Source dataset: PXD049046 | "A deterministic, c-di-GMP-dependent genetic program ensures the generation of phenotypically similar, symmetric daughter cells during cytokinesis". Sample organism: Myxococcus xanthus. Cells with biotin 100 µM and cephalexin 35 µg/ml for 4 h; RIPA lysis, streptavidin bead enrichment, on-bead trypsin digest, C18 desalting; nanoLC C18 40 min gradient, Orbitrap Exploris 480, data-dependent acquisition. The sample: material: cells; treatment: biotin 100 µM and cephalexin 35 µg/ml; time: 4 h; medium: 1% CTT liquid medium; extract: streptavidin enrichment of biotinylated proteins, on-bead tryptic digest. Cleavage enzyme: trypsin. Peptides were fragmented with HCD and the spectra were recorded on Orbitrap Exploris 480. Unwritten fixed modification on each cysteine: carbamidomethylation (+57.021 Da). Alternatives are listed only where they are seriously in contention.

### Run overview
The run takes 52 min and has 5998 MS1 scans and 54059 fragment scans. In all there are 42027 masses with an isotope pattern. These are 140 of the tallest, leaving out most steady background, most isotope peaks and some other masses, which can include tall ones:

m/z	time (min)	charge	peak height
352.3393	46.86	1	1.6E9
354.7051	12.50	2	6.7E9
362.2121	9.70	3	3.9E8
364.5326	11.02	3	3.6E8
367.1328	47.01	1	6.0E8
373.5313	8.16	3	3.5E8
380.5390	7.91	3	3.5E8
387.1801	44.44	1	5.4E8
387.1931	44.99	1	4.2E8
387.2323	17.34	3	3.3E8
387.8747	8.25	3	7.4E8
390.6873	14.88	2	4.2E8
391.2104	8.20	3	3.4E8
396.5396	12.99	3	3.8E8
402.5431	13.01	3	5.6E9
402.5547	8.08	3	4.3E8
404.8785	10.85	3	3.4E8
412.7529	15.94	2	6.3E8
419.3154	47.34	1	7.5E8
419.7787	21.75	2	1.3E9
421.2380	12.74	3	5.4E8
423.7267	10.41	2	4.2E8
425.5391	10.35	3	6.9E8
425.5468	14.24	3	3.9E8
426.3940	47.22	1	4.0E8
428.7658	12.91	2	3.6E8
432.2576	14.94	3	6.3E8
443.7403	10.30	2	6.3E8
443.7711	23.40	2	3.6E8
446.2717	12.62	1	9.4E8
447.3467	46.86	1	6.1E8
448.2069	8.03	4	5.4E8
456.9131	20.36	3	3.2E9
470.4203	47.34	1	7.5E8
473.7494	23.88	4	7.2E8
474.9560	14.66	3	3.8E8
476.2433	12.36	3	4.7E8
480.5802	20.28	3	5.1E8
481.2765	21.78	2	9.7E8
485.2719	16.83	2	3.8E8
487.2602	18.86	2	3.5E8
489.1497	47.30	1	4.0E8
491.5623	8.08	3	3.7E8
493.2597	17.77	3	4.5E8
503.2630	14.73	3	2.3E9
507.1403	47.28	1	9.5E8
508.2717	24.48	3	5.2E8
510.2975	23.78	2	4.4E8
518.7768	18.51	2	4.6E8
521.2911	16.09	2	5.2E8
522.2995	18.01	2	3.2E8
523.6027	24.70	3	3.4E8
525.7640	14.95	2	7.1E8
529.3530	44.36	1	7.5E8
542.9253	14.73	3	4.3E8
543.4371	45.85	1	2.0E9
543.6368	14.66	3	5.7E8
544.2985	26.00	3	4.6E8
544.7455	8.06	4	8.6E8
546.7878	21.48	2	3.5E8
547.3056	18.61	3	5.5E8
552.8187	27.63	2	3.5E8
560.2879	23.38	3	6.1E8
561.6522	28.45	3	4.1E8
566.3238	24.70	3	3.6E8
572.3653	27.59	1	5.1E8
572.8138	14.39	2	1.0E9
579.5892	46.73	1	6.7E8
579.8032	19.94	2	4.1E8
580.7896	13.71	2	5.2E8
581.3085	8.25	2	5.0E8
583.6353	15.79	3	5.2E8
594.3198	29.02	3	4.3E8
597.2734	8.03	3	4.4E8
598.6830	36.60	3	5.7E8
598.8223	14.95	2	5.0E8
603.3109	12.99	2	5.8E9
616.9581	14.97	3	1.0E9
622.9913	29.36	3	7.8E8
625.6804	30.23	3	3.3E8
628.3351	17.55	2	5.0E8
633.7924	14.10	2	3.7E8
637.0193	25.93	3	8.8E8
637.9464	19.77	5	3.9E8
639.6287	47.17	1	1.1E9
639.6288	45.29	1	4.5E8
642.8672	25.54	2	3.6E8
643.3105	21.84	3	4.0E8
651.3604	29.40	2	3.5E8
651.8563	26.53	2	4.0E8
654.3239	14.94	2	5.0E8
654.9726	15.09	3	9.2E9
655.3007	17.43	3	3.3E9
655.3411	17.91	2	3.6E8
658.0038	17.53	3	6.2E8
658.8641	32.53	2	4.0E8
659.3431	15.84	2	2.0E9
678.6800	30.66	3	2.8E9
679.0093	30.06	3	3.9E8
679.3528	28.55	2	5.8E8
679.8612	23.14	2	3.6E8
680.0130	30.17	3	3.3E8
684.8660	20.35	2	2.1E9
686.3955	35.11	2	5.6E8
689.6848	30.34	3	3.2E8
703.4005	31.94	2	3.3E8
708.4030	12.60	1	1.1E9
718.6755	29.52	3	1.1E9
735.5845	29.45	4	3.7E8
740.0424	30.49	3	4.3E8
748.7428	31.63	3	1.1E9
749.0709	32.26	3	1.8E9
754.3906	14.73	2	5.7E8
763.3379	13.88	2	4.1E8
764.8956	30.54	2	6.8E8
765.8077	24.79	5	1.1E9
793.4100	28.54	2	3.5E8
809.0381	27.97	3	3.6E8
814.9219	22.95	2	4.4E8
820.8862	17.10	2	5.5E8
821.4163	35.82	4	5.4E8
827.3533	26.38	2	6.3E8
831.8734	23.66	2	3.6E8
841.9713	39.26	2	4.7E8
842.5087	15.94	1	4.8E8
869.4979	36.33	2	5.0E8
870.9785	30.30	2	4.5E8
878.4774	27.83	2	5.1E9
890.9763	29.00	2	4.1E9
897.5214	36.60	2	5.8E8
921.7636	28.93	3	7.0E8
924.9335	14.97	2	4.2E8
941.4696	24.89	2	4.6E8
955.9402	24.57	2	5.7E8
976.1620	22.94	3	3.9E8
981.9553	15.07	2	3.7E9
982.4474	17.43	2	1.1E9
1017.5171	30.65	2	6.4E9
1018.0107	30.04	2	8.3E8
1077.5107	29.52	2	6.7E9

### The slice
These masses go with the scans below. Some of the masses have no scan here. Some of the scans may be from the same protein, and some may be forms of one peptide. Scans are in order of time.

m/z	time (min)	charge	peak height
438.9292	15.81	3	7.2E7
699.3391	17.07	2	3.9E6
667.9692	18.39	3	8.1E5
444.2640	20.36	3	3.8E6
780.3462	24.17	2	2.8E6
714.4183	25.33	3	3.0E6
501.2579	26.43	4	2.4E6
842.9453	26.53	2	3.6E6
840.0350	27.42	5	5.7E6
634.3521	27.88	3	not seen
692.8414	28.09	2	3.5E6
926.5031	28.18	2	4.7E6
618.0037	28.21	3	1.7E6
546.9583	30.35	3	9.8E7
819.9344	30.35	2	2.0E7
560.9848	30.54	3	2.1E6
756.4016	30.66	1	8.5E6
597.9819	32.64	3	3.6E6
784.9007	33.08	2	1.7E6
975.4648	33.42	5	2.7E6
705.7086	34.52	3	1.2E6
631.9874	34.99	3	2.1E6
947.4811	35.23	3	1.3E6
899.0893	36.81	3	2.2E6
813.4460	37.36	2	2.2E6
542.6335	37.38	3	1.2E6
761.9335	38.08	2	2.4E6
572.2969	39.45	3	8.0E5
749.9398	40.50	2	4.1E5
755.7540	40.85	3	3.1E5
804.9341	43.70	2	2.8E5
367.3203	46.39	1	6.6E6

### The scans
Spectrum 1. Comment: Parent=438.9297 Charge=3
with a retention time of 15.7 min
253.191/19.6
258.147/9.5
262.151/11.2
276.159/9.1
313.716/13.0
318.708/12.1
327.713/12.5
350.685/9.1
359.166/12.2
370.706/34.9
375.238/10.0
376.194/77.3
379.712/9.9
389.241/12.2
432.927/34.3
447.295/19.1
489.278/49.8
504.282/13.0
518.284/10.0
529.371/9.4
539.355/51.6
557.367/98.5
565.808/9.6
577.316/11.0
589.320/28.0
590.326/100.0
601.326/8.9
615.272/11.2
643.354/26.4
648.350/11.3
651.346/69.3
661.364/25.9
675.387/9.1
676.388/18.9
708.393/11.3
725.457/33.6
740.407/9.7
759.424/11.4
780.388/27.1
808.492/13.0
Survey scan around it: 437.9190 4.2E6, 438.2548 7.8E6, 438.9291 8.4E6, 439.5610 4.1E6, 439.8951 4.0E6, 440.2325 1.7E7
Assignments: no assignments
Match: not identified

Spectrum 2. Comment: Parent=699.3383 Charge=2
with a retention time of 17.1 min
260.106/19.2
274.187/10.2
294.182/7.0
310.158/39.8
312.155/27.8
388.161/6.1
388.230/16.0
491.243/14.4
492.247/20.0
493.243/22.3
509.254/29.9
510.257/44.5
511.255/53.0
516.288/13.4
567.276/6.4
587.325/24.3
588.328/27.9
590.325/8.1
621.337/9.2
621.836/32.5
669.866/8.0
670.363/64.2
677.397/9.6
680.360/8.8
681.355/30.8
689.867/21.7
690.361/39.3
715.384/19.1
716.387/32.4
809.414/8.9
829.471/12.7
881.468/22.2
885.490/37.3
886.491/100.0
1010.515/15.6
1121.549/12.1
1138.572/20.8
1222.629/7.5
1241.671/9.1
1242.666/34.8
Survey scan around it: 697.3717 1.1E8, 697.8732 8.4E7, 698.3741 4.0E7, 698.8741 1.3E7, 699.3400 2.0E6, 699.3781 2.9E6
Assignments: 260.106 b2; 388.161 b3; 881.468 y8; 1010.515 y9; 1121.549 y10-NH3; 1138.572 y10
Match: MQQEGFTSQLTK (confidence 90%)
Source protein: Aha1 domain protein (MXAN_2836, Q1D8H6)

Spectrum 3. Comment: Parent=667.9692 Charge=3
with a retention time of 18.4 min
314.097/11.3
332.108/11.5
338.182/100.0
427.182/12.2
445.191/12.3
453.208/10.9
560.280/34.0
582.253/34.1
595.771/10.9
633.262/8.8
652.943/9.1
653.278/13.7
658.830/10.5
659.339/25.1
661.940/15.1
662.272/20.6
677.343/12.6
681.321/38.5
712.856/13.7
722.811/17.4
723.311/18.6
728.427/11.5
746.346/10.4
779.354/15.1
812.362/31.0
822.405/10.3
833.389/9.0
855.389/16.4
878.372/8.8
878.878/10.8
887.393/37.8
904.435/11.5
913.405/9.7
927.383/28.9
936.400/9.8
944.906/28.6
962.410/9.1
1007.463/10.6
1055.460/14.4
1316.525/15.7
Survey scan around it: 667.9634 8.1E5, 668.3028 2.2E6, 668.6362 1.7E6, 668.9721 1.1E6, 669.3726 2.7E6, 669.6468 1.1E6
Assignments: 314.097 internal DSE-H2O; 332.108 internal DSE; 338.182 y2; 427.182 b4-H2O; 445.191 b4; 453.208 y3; 582.253 y4; 595.771 b10(2+); 681.321 y5; 722.811 y11(2+); 723.311 y11(2+) M+1; 779.354 y12(2+); 812.362 y6; 855.389 y14-CH4SO(2+); 878.878 y14-NH3(2+); 887.393 y14(2+); 927.383 y7; 936.400 y15-NH3(2+); 944.906 y15(2+); 1316.525 y10
Match: LDSELKNM(+15.99)QDMVEDYR (confidence 99%)
Source protein: Keratin, type II cytoskeletal 1 (KRT1, P04264, Homo sapiens) (or a close relative), a common contaminant

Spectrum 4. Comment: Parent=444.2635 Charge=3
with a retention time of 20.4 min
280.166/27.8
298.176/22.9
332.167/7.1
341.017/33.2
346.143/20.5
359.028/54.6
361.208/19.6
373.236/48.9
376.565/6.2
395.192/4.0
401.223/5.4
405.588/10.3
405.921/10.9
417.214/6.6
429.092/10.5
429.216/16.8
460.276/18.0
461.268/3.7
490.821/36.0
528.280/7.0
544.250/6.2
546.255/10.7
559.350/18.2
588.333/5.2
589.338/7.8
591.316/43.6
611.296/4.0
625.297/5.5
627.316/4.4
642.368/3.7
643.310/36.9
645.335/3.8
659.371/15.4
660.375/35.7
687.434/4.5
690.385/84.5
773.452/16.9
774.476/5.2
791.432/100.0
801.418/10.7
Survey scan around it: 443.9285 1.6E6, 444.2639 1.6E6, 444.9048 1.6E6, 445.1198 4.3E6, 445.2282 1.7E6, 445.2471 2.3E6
Assignments: no assignments
Match: unidentified

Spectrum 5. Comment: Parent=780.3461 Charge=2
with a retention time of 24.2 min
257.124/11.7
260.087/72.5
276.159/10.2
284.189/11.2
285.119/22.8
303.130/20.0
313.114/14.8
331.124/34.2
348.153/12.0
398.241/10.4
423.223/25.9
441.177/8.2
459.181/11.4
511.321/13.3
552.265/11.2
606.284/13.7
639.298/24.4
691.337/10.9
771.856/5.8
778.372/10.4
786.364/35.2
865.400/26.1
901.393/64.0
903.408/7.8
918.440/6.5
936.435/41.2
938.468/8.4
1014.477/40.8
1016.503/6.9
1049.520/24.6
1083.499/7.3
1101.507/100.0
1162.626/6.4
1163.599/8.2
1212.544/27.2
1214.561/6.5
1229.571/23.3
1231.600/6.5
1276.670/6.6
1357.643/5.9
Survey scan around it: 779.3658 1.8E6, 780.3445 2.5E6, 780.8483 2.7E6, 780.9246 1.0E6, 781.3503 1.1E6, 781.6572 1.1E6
Assignments: 257.124 internal GAQ; 260.087 b3; 303.130 a4; 313.114 b4-H2O; 331.124 b4; 423.223 y3; 441.177 b5-H2O; 459.181 b5; 552.265 y4; 606.284 y10-H2O(2+); 639.298 y5; 786.364 y6; 901.393 y7; 1014.477 y8; 1083.499 y9-H2O; 1101.507 y9; 1212.544 y10-NH3; 1229.571 y10
Match: SDGAQSLDFSEFEK (confidence 99%)
Source protein: 3-deoxy-7-phosphoheptulonate synthase (BHS09_30325, A0AAE6KV86)

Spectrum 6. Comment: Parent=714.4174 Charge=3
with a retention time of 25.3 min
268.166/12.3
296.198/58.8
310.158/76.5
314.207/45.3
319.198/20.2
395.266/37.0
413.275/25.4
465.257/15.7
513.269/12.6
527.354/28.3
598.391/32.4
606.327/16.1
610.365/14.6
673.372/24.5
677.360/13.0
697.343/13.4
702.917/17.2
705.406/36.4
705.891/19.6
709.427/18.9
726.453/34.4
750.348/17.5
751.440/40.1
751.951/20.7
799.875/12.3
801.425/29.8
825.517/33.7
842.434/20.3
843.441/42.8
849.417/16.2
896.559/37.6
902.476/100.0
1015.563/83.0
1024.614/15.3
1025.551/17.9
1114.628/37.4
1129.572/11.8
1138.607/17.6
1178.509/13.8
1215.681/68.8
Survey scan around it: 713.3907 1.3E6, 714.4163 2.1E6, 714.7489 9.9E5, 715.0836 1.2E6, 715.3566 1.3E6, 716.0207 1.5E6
Assignments: 268.166 b3; 296.198 internal PVV; 413.275 y4-NH3; 527.354 y5; 598.391 y6; 606.327 internal PPPSVQ; 702.917 y14(2+); 709.427 y7-NH3; 726.453 y7; 751.440 y15(2+); 825.517 y8; 896.559 y9; 1024.614 y10
Match: VAPVVSSPPPSVQAVQAPAIVK (confidence 90%)
Source protein: Non-ribosomal peptide synthase/polyketide synthase Ta1 (MXAN_3935, Q1D5F8)

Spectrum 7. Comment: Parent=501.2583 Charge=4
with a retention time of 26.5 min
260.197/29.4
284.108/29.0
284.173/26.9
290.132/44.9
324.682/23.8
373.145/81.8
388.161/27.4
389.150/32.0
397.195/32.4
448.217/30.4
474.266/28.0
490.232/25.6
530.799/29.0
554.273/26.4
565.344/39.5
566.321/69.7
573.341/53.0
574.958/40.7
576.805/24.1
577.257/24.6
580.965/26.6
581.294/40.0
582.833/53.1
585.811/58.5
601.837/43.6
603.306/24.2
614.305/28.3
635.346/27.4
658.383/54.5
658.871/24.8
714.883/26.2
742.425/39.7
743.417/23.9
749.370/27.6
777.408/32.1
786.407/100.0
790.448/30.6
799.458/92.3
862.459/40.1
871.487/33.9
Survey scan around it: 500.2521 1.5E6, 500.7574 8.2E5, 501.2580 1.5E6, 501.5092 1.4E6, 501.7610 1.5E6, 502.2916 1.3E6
Assignments: 284.173 y2; 388.161 internal WGSG; 565.344 y5; 576.805 y10-H2O(2+); 585.811 y10(2+); 635.346 y11(2+); 777.408 y15-H2O(2+); 786.407 y15(2+); 799.458 y7
Match: IMWGSGTVFSHPHPALHK (confidence 90%)
Source protein: Amidohydrolase family protein (MXAN_0094, Q1DG46)

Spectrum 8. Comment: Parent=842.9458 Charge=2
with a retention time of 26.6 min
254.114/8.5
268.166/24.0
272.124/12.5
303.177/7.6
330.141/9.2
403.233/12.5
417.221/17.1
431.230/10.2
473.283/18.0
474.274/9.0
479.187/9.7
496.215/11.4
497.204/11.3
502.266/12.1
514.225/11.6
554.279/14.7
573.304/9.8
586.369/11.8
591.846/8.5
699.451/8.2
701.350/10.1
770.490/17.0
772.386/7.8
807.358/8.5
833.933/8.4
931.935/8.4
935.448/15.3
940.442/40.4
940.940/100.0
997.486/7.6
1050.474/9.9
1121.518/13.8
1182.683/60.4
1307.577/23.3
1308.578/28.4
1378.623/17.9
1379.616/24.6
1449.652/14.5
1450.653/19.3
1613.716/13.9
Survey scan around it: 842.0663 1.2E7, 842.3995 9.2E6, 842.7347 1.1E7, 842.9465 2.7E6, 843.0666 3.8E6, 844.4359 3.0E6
Assignments: 303.177 y3; 473.283 y5; 586.369 y6; 591.846 y12(2+); 699.451 y7; 770.490 y8; 1182.683 y12
Match: VSDGGSPTDVAIIGLAGR (confidence 90%)
Source protein: Non-ribosomal peptide synthase/polyketide synthase Ta1 (MXAN_3935, Q1D5F8)
Likely interfering peptide: NQSTTIPGLYAAGEADYAFHGANR (3+, m/z 842.07): 330.141 b3; 417.221 y4; 554.279 y5; 701.350 y6; 772.386 y7; 935.448 y8; 1050.474 y9; 1121.518 y10; 1307.577 y12; 1449.652 y14

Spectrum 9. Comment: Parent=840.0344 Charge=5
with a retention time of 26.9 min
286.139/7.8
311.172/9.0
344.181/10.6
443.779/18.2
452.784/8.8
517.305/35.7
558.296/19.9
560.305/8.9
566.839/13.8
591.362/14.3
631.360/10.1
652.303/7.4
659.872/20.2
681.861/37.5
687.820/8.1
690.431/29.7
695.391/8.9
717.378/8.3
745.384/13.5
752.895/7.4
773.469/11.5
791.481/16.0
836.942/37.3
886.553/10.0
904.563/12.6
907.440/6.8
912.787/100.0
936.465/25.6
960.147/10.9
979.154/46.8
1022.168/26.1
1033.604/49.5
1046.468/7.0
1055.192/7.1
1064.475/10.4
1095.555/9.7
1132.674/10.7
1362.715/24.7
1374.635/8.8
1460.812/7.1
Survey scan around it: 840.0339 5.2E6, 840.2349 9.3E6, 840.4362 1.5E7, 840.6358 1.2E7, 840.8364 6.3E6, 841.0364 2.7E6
Assignments: no assignments
Match: none found

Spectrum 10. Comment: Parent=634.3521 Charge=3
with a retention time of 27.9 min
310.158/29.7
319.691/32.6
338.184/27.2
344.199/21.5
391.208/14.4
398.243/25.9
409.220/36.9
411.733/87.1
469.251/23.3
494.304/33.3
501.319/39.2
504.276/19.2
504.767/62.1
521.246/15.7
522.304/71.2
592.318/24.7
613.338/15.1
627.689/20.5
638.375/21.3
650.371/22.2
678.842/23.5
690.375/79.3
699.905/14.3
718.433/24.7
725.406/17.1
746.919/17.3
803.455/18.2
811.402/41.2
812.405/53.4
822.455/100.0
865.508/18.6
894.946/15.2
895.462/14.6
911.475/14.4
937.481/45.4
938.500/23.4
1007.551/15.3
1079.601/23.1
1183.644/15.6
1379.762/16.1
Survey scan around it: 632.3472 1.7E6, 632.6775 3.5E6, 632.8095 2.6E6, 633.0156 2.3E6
Assignments: 319.691 y6(2+); 338.184 internal LSH; 344.199 internal PVF; 391.208 b4-H2O; 409.220 b4; 411.733 y8(2+); 469.251 y9(2+); 501.319 y5; 522.304 b5; 592.318 y11(2+); 638.375 y6; 690.375 y13(2+); 718.433 b7; 725.406 y7; 746.919 y14(2+); 822.455 y8; 865.508 b8; 937.481 y9; 1079.601 b10; 1183.644 y11; 1379.762 y13
Match: ALSHLPVFVDPSHGIGVR (confidence 99%)
Source protein: 3-deoxy-7-phosphoheptulonate synthase (BHS09_30325, A0AAE6KV86)

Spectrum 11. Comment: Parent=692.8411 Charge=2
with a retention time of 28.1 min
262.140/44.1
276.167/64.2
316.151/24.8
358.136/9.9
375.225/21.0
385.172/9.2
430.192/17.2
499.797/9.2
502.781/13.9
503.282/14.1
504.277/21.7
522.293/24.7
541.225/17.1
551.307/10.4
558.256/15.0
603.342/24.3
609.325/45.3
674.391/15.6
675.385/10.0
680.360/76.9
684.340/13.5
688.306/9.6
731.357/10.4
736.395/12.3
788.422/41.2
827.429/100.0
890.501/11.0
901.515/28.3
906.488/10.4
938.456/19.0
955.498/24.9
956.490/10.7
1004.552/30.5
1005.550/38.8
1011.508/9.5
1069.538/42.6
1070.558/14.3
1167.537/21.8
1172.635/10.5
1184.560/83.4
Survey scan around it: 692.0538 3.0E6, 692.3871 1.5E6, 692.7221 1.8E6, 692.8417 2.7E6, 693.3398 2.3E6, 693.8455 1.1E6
Assignments: 262.140 y2; 316.151 b3; 358.136 internal N(+0.98)NQ; 375.225 y3; 430.192 b4; 504.277 y4-H2O; 522.293 y4; 541.225 b5-NH3; 558.256 b5; 609.325 y5; 680.360 y6; 827.429 y7; 938.456 y8-NH3; 955.498 y8; 1069.538 y9; 1167.537 y10-NH3; 1184.560 y10
Match: SLN(+0.98)NQFASFIDK (confidence 99%)
Source protein: Keratin, type II cytoskeletal 1 (KRT1, P04264, Homo sapiens) (or a close relative), a common contaminant

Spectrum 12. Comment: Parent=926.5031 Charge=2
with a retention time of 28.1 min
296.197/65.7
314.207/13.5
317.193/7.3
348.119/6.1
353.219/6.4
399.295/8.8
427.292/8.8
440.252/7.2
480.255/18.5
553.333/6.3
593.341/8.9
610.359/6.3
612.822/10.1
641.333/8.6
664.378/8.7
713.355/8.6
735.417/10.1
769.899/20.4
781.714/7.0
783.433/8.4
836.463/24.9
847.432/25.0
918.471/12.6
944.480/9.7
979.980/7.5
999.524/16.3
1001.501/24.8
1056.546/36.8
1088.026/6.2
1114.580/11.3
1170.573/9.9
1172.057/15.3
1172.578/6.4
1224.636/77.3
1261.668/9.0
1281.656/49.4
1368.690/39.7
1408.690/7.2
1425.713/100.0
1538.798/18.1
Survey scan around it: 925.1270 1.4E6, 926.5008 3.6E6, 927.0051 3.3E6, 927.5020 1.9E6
Assignments: 296.197 b3-H2O; 314.207 b3; 317.193 y3; 399.295 a4; 427.292 b4; 480.255 y4; 553.333 b6-H2O; 593.341 y5; 610.359 b7-H2O; 612.822 y12(2+); 641.333 y13(2+); 664.378 y6; 713.355 y15(2+); 735.417 y7; 769.899 y16(2+); 836.463 y8; 999.524 y9; 1056.546 y10; 1224.636 y12; 1281.656 y13; 1368.690 y14; 1408.690 y15-NH3; 1425.713 y15; 1538.798 y16
Match: VTIIGSGPAGYTAAIYAAR (confidence 99%)
Source protein: Thioredoxin reductase (trxB, A0A7Y4IP31)

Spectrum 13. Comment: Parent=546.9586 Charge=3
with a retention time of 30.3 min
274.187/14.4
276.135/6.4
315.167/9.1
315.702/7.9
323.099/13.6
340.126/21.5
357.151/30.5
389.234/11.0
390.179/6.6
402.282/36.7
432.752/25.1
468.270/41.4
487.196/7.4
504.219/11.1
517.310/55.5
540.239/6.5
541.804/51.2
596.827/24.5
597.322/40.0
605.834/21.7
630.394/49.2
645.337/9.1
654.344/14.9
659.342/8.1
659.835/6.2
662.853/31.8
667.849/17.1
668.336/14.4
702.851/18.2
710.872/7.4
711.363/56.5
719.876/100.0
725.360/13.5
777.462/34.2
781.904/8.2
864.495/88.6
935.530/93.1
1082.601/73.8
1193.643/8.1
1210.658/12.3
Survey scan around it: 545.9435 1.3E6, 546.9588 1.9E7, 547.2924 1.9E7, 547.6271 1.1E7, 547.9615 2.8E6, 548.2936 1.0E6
Assignments: 274.187 y2; 276.135 internal QF; 315.167 b3; 315.702 y5(2+); 357.151 internal NNQ; 389.234 y6(2+); 390.179 internal NQF; 402.282 y3; 432.752 y7(2+); 468.270 y8(2+); 504.219 internal NNQF; 517.310 y4; 540.239 b5-NH3; 541.804 y9(2+); 596.827 y10-H2O(2+); 597.322 y10-NH3(2+); 605.834 y10(2+); 630.394 y5; 654.344 y11-NH3(2+); 662.853 y11(2+); 710.872 y12-H2O(2+); 711.363 y12-NH3(2+); 719.876 y12(2+); 777.462 y6; 864.495 y7; 935.530 y8; 1082.601 y9; 1193.643 y10-NH3; 1210.658 y10
Match: SLNNQFASFIDKVR (confidence 99%)
Source protein: Keratin, type II cytoskeletal 1 (KRT1, P04264, Homo sapiens) (or a close relative), a common contaminant

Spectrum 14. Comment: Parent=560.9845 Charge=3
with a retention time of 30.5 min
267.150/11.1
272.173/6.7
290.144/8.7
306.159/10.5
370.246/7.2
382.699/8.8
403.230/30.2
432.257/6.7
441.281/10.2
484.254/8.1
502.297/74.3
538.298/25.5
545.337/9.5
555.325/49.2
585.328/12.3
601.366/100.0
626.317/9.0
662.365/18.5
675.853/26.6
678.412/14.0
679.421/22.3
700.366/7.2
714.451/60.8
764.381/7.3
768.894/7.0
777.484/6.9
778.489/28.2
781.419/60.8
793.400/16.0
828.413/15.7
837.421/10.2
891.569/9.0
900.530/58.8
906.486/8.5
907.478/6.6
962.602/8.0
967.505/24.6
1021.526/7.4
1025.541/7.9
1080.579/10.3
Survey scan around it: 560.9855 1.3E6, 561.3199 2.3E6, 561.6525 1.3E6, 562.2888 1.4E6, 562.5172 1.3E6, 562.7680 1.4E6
Assignments: 290.144 y2; 370.246 b4; 382.699 b8-NH3(2+); 403.230 y3; 441.281 b5; 484.254 b9(2+); 502.297 y4; 538.298 b6-NH3; 555.325 b6; 601.366 y5; 714.451 y6; 781.419 b8; 900.530 y7; 967.505 b9; 1080.579 b10
Match: KAVAANPEWLVVLDR (confidence 99%)
Source protein: Iron compound ABC transporter, periplasmic iron compound-binding protein (MXAN_6000, Q1CZN8)

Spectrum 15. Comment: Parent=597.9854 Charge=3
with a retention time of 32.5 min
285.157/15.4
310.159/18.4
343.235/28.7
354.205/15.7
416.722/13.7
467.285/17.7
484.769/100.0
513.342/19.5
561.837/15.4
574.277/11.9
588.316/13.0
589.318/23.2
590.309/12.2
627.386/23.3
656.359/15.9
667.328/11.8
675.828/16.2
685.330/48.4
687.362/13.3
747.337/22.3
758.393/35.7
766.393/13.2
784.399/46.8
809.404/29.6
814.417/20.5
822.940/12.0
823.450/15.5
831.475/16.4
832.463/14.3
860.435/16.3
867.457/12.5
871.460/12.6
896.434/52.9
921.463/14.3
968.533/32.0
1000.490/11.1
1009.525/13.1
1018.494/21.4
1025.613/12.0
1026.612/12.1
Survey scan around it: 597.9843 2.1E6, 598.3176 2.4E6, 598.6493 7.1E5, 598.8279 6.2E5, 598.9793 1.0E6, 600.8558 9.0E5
Assignments: 285.157 internal NAV; 343.235 y3; 513.342 y5; 574.277 b10-H2O(2+); 627.386 y6; 656.359 y12(2+); 675.828 b12(2+); 747.337 b6; 766.393 b14-NH3(2+); 814.417 b15-H2O(2+); 822.940 y15(2+); 831.475 y8; 860.435 b7; 1000.490 b9-H2O; 1018.494 b9
Match: FGYLHELTGFNAVVPK (confidence 99%)
Source protein: Iron compound ABC transporter, periplasmic iron compound-binding protein (MXAN_6000, Q1CZN8)
Likely interfering peptide: HTIFGEVLSGYDVVEK (3+, m/z 598.31): 589.318 y5; 685.330 b6; 784.399 b7; 809.404 y7; 896.434 y8; 1009.525 y9

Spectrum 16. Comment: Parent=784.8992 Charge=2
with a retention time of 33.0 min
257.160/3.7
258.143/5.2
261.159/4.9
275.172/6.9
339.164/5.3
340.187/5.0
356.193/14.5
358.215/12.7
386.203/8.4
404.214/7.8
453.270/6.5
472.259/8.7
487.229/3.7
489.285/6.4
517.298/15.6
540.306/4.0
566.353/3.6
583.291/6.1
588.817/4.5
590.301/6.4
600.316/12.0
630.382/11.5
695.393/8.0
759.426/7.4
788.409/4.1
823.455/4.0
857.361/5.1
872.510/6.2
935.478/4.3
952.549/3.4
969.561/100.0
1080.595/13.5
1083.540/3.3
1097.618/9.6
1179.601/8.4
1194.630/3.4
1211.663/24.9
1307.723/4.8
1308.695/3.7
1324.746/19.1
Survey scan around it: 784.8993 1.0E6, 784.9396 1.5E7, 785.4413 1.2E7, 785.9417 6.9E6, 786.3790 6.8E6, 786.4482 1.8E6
Assignments: 261.159 b2; 590.301 y8(2+); 788.409 y5; 935.478 y6; 1179.601 y8
Match: LFEPFFTTK(+226.08)GR (confidence 40%)
Source protein: histidine kinase (pilS2, Q306N8), if the peptide is right

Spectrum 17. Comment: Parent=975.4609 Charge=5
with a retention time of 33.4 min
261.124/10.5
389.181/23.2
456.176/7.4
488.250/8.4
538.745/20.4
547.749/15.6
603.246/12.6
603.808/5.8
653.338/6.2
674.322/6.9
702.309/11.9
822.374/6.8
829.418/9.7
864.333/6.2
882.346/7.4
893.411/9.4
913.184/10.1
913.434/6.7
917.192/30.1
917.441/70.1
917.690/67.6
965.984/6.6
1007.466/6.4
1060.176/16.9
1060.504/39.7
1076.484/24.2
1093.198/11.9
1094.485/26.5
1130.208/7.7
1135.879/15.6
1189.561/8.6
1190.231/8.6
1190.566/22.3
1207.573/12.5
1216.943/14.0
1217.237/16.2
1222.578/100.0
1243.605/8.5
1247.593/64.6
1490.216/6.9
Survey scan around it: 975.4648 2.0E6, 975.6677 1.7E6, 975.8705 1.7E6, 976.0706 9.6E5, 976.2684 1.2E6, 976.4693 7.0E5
Assignments: no assignments
Match: not identified

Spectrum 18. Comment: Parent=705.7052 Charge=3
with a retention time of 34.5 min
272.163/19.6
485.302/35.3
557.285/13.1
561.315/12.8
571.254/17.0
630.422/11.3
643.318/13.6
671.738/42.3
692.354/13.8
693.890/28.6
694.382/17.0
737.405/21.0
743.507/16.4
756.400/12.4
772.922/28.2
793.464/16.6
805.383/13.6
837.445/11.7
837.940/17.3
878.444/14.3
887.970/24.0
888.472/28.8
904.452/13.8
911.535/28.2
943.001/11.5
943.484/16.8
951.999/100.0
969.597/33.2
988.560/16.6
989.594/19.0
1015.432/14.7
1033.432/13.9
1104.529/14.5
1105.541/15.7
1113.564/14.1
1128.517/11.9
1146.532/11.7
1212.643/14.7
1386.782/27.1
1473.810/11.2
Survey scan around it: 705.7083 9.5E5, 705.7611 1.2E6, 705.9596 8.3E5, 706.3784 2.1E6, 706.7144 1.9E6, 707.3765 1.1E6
Assignments: 485.302 y9(2+); 630.422 y6; 743.507 y7; 969.597 y9; 1015.432 b9-H2O; 1033.432 b9; 1128.517 b10-H2O; 1146.532 b10
Match: IAMNEHSYSLPEISALVLK (confidence 60%)
Source protein: Chaperone protein DnaK (MXAN_2747, Q1D8Q9), if the peptide is right

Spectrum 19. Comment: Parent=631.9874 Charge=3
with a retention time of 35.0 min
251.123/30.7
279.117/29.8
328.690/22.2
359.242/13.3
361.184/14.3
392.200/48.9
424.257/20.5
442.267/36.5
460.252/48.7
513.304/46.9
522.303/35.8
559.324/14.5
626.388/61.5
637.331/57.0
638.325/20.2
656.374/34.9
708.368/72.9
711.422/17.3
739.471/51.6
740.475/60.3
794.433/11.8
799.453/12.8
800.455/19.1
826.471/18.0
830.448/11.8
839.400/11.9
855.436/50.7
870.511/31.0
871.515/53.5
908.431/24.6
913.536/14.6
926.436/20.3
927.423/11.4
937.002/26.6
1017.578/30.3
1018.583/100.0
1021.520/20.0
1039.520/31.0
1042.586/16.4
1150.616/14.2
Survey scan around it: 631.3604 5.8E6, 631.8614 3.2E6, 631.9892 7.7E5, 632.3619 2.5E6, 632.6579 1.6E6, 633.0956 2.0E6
Assignments: 359.242 y3; 522.303 y4; 637.331 y5; 708.368 y6; 839.400 b7; 855.436 y7; 908.431 b8-H2O; 926.436 b8; 1039.520 b9; 1150.616 y10-H2O
Match: VYDHPNLSLFADYLAR (confidence 90%)
Source protein: Non-ribosomal peptide synthase/polyketide synthase Ta1 (MXAN_3935, Q1D5F8)
Likely interfering peptide: LMFMILAPTPK (2+, m/z 631.36): 392.200 b3; 442.267 y4; 513.304 y5; 626.388 y6; 739.471 y7; 870.511 y8; 1017.578 y9

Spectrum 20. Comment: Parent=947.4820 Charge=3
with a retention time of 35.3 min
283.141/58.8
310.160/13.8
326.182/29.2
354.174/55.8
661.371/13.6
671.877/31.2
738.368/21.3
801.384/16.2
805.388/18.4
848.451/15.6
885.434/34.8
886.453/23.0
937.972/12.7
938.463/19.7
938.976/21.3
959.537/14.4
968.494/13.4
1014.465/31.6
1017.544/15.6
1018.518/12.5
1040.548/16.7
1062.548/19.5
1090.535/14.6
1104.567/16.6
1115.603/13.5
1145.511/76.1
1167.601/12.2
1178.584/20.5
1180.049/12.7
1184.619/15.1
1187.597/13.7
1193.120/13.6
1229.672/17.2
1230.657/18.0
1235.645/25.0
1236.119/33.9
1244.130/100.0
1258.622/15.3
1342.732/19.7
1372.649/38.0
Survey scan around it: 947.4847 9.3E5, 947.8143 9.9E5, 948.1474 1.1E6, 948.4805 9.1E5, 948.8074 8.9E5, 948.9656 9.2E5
Assignments: no assignments
Match: no reliable match

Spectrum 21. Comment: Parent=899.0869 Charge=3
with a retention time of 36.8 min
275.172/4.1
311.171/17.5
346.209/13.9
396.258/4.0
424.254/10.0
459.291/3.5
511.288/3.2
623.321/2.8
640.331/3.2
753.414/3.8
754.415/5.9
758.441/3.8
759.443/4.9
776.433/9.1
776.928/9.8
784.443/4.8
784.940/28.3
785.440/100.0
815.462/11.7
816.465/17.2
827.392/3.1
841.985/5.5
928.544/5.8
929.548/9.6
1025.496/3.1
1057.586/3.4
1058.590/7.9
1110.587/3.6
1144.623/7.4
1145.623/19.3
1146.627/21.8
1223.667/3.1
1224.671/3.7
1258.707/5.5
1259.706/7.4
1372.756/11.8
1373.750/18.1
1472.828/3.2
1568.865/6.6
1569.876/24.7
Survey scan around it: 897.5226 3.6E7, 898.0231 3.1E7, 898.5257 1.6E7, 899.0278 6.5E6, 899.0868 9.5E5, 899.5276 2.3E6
Assignments: no assignments
Match: no reliable match
Seems to contain ions of: IIPVNLSELGGELIAQK (2+, m/z 897.52): 275.172 y2; 346.209 y3; 459.291 y4; 758.441 y7; 815.462 y8; 928.544 y9; 1057.586 y10; 1144.623 y11

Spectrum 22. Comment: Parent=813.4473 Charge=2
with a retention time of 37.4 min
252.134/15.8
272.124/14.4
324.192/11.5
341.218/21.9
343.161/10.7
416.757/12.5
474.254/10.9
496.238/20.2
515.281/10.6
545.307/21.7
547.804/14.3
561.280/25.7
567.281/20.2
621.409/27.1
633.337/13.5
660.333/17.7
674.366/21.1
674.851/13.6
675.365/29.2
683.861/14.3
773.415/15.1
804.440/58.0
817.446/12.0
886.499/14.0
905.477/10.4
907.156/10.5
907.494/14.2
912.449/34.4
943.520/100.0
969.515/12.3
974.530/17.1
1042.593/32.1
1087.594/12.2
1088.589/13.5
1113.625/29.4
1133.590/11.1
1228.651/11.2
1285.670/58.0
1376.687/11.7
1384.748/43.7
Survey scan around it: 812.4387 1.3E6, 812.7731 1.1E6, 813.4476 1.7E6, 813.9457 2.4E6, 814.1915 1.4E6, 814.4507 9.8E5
Assignments: 272.124 internal VGD; 324.192 b3-NH3; 341.218 b3; 343.161 internal VGDA; 496.238 b5-NH3; 545.307 y5; 567.281 b6-NH3; 660.333 y6; 773.415 y7; 804.440 precursor-H2O(2+); 886.499 y8; 943.520 y9; 1042.593 y10; 1113.625 y11; 1228.651 y12; 1285.670 y13; 1384.748 y14
Match: QLVGDAVGLLDALGER (confidence 99%)
Source protein: Epoxide hydrolase (MXAN_1644, Q1DBS7)

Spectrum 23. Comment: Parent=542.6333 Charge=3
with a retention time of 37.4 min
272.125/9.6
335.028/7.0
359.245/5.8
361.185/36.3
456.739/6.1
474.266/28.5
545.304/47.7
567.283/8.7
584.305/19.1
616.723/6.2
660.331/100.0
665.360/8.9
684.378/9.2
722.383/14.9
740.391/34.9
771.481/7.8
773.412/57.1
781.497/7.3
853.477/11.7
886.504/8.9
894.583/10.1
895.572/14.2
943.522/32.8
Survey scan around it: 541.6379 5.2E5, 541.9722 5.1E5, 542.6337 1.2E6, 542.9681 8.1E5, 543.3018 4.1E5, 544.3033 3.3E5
Same neutral mass as scan 22, at another charge and at about the same time. The peaks in common include scan 22's y5, y6, y7, y8 and y9.
Assignments: 272.125 internal VGD; 361.185 y3; 474.266 y4; 545.304 y5; 567.283 b6-NH3; 584.305 b6; 660.331 y6; 665.360 b7-H2O; 722.383 b8-H2O; 740.391 b8; 773.412 y7; 853.477 b9; 886.504 y8; 943.522 y9
Match: QLVGDAVGLLDALGER (confidence 99%)
Source protein: Epoxide hydrolase (MXAN_1644, Q1DBS7)

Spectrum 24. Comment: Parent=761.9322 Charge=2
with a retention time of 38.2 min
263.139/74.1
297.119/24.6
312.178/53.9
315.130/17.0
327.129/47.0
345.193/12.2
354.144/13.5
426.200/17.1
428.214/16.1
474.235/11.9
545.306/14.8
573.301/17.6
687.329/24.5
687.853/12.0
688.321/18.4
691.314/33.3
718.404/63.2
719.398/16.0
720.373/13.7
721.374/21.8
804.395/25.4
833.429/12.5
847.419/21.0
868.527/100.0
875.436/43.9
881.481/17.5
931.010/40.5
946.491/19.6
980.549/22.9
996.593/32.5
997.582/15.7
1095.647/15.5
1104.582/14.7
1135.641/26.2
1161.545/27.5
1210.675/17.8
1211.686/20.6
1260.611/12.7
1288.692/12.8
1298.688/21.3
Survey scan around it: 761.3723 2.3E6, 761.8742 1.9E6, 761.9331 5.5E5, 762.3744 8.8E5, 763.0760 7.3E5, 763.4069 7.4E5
Assignments: 428.214 b5; 545.306 y5; 868.527 y8; 996.593 y9; 1095.647 y10; 1210.675 y11; 1211.686 y11 M+1
Match: AGALDVQPLLDALAR (confidence 90%)
Source protein: Uncharacterized protein (MXAN_6932, Q1CX27)

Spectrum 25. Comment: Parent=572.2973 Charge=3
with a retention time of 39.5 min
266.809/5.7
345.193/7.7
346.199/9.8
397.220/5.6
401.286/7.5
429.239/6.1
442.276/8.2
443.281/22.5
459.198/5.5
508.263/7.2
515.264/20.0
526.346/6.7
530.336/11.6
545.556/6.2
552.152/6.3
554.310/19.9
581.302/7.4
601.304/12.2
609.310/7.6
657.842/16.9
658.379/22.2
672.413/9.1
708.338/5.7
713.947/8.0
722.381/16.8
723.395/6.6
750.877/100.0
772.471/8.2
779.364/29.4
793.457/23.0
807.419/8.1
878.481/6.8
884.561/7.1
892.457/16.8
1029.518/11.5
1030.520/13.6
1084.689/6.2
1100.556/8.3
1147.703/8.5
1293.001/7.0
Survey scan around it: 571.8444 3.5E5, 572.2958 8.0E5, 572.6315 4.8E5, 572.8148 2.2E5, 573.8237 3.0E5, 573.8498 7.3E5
Assignments: 515.264 y9(2+); 601.304 y11(2+); 657.842 y12(2+); 708.338 y6; 750.877 y14(2+); 779.364 y7; 807.419 y15(2+); 892.457 y8; 1029.518 y9; 1030.520 y9 M+1; 1100.556 y10
Match: TLGELTAHLAEAFADR (confidence 99%)
Source protein: Non-ribosomal peptide synthase/polyketide synthase Ta1 (MXAN_3935, Q1D5F8)

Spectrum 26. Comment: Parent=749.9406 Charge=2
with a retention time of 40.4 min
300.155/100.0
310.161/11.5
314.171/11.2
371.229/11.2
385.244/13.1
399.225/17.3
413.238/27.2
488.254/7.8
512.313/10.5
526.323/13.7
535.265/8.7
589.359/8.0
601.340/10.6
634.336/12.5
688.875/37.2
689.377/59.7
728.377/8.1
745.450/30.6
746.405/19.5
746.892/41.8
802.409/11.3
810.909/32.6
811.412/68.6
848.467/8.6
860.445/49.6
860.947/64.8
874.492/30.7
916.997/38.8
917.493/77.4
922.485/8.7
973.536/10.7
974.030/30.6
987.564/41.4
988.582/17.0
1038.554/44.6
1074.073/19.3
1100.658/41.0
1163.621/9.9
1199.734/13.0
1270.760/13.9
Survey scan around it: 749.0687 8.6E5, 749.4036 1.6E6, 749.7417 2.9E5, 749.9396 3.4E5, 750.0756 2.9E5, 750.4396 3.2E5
Assignments: 300.155 b3; 371.229 a4; 399.225 b4; 413.238 internal EAVL; 512.313 b5; 589.359 y5; 745.450 y7; 874.492 y8; 987.564 y9; 1100.658 y10; 1199.734 y11; 1270.760 y12
Match: VEAVLLEGVSELLK (confidence 99%)
Source protein: Non-ribosomal peptide synthase/polyketide synthase Ta1 (MXAN_3935, Q1D5F8)

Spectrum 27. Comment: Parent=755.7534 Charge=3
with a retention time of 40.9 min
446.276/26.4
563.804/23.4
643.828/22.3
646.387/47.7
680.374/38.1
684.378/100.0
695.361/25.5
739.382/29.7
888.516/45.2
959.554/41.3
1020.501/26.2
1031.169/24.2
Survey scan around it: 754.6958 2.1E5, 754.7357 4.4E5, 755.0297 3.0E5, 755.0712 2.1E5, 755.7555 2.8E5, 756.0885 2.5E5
Assignments: 446.276 y4; 646.387 y6; 695.361 b8; 888.516 y8; 959.554 y9
Match: TPAPAGVTLEQLQAELTVSLAR (confidence 60%)
Source protein: Non-ribosomal peptide synthase/polyketide synthase Ta1 (MXAN_3935, Q1D5F8), if the peptide is right

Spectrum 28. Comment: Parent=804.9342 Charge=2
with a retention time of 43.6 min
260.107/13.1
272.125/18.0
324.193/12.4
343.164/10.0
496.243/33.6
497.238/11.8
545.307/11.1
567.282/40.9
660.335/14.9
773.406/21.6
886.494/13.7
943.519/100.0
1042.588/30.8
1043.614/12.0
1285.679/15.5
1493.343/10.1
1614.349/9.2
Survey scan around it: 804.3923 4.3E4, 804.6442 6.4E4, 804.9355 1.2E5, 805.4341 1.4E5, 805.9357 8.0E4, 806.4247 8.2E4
Compared with scan 23, the neutral mass is about 17.02 Da lighter. Recurring here: that scan's y5, y6, y7, y8 and y9. Moved by the same mass: scan 23's b6 to 567.282.
Assignments: 272.125 internal VGD; 324.193 b3; 343.164 internal VGDA; 496.243 b5; 545.307 y5; 567.282 b6; 660.335 y6; 773.406 y7; 886.494 y8; 943.519 y9; 1042.588 y10; 1285.679 y13
Match: (-17.03)-QLVGDAVGLLDALGER (confidence 99%)
Source protein: Epoxide hydrolase (MXAN_1644, Q1DBS7)

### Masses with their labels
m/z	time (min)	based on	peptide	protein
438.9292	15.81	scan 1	unassigned	-
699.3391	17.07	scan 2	MQQEGFTSQLTK	Aha1 domain protein (Q1D8H6)
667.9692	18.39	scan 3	LDSELKNM(+15.99)QDMVEDYR	KRT1 of Homo sapiens (or a close relative), a contaminant
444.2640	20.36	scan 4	unassigned	-
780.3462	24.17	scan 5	SDGAQSLDFSEFEK	3-deoxy-7-phosphoheptulonate synthase (A0AAE6KV86)
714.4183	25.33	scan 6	VAPVVSSPPPSVQAVQAPAIVK	Non-ribosomal peptide synthase/polyketide synthase Ta1 (Q1D5F8)
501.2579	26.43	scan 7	IMWGSGTVFSHPHPALHK	Amidohydrolase family protein (Q1DG46)
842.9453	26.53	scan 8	VSDGGSPTDVAIIGLAGR	Non-ribosomal peptide synthase/polyketide synthase Ta1 (Q1D5F8)
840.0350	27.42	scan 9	unassigned	-
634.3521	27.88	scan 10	ALSHLPVFVDPSHGIGVR	3-deoxy-7-phosphoheptulonate synthase (A0AAE6KV86)
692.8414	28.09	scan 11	SLN(+0.98)NQFASFIDK	KRT1 of Homo sapiens (or a close relative), a contaminant
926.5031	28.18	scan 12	VTIIGSGPAGYTAAIYAAR	trxB
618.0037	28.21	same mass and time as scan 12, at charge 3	VTIIGSGPAGYTAAIYAAR	trxB
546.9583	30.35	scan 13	SLNNQFASFIDKVR	KRT1 of Homo sapiens (or a close relative), a contaminant
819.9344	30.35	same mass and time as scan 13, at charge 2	SLNNQFASFIDKVR	KRT1 of Homo sapiens (or a close relative), a contaminant
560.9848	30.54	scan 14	KAVAANPEWLVVLDR	Iron compound ABC transporter, periplasmic iron compound-binding protein (Q1CZN8)
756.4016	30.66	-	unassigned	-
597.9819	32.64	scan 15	FGYLHELTGFNAVVPK	Iron compound ABC transporter, periplasmic iron compound-binding protein (Q1CZN8)
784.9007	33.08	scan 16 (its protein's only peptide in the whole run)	LFEPFFTTK(+226.08)GR (only a guess)	pilS2, if the peptide is right (rests on one peptide)
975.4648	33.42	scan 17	unassigned	-
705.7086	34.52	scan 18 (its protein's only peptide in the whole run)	IAMNEHSYSLPEISALVLK (uncertain)	Chaperone protein DnaK (Q1D8Q9), if the peptide is right (rests on one peptide)
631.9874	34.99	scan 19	VYDHPNLSLFADYLAR	Non-ribosomal peptide synthase/polyketide synthase Ta1 (Q1D5F8)
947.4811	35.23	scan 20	unassigned	-
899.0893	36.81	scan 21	unassigned	-
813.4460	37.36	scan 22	QLVGDAVGLLDALGER	Epoxide hydrolase (Q1DBS7)
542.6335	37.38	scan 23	QLVGDAVGLLDALGER	Epoxide hydrolase (Q1DBS7)
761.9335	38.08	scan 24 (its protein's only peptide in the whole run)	AGALDVQPLLDALAR	Uncharacterized protein (Q1CX27) (rests on one peptide)
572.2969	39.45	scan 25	TLGELTAHLAEAFADR	Non-ribosomal peptide synthase/polyketide synthase Ta1 (Q1D5F8)
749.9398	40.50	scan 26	VEAVLLEGVSELLK	Non-ribosomal peptide synthase/polyketide synthase Ta1 (Q1D5F8)
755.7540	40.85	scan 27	TPAPAGVTLEQLQAELTVSLAR (uncertain)	Non-ribosomal peptide synthase/polyketide synthase Ta1 (Q1D5F8), if the peptide is right
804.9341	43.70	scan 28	(-17.03)-QLVGDAVGLLDALGER	Epoxide hydrolase (Q1DBS7)
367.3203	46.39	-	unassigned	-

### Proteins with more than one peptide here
- Scans 3, 11 and 13: 3 peptides of Keratin, type II cytoskeletal 1 (KRT1, P04264, Homo sapiens), a common contaminant. These scans cover residues 186-199 and 252-267 of its 644 residues.
- Scans 5 and 10: 2 peptides of 3-deoxy-7-phosphoheptulonate synthase (BHS09_30325, A0AAE6KV86). These scans cover residues 260-277 and 308-321 of its 341 residues.
- Scans 6, 8, 19, 25 and 26: 5 peptides of Non-ribosomal peptide synthase/polyketide synthase Ta1 (MXAN_3935, Q1D5F8). These scans cover residues 5750-5763, 6605-6620, 6642-6663, 8083-8098 and 8127-8144 of its 8982 residues. Scan 27 may belong here too.
- Scans 14 and 15: 2 peptides of Iron compound ABC transporter, periplasmic iron compound-binding protein (MXAN_6000, Q1CZN8). These scans cover residues 196-211 and 241-255 of its 318 residues.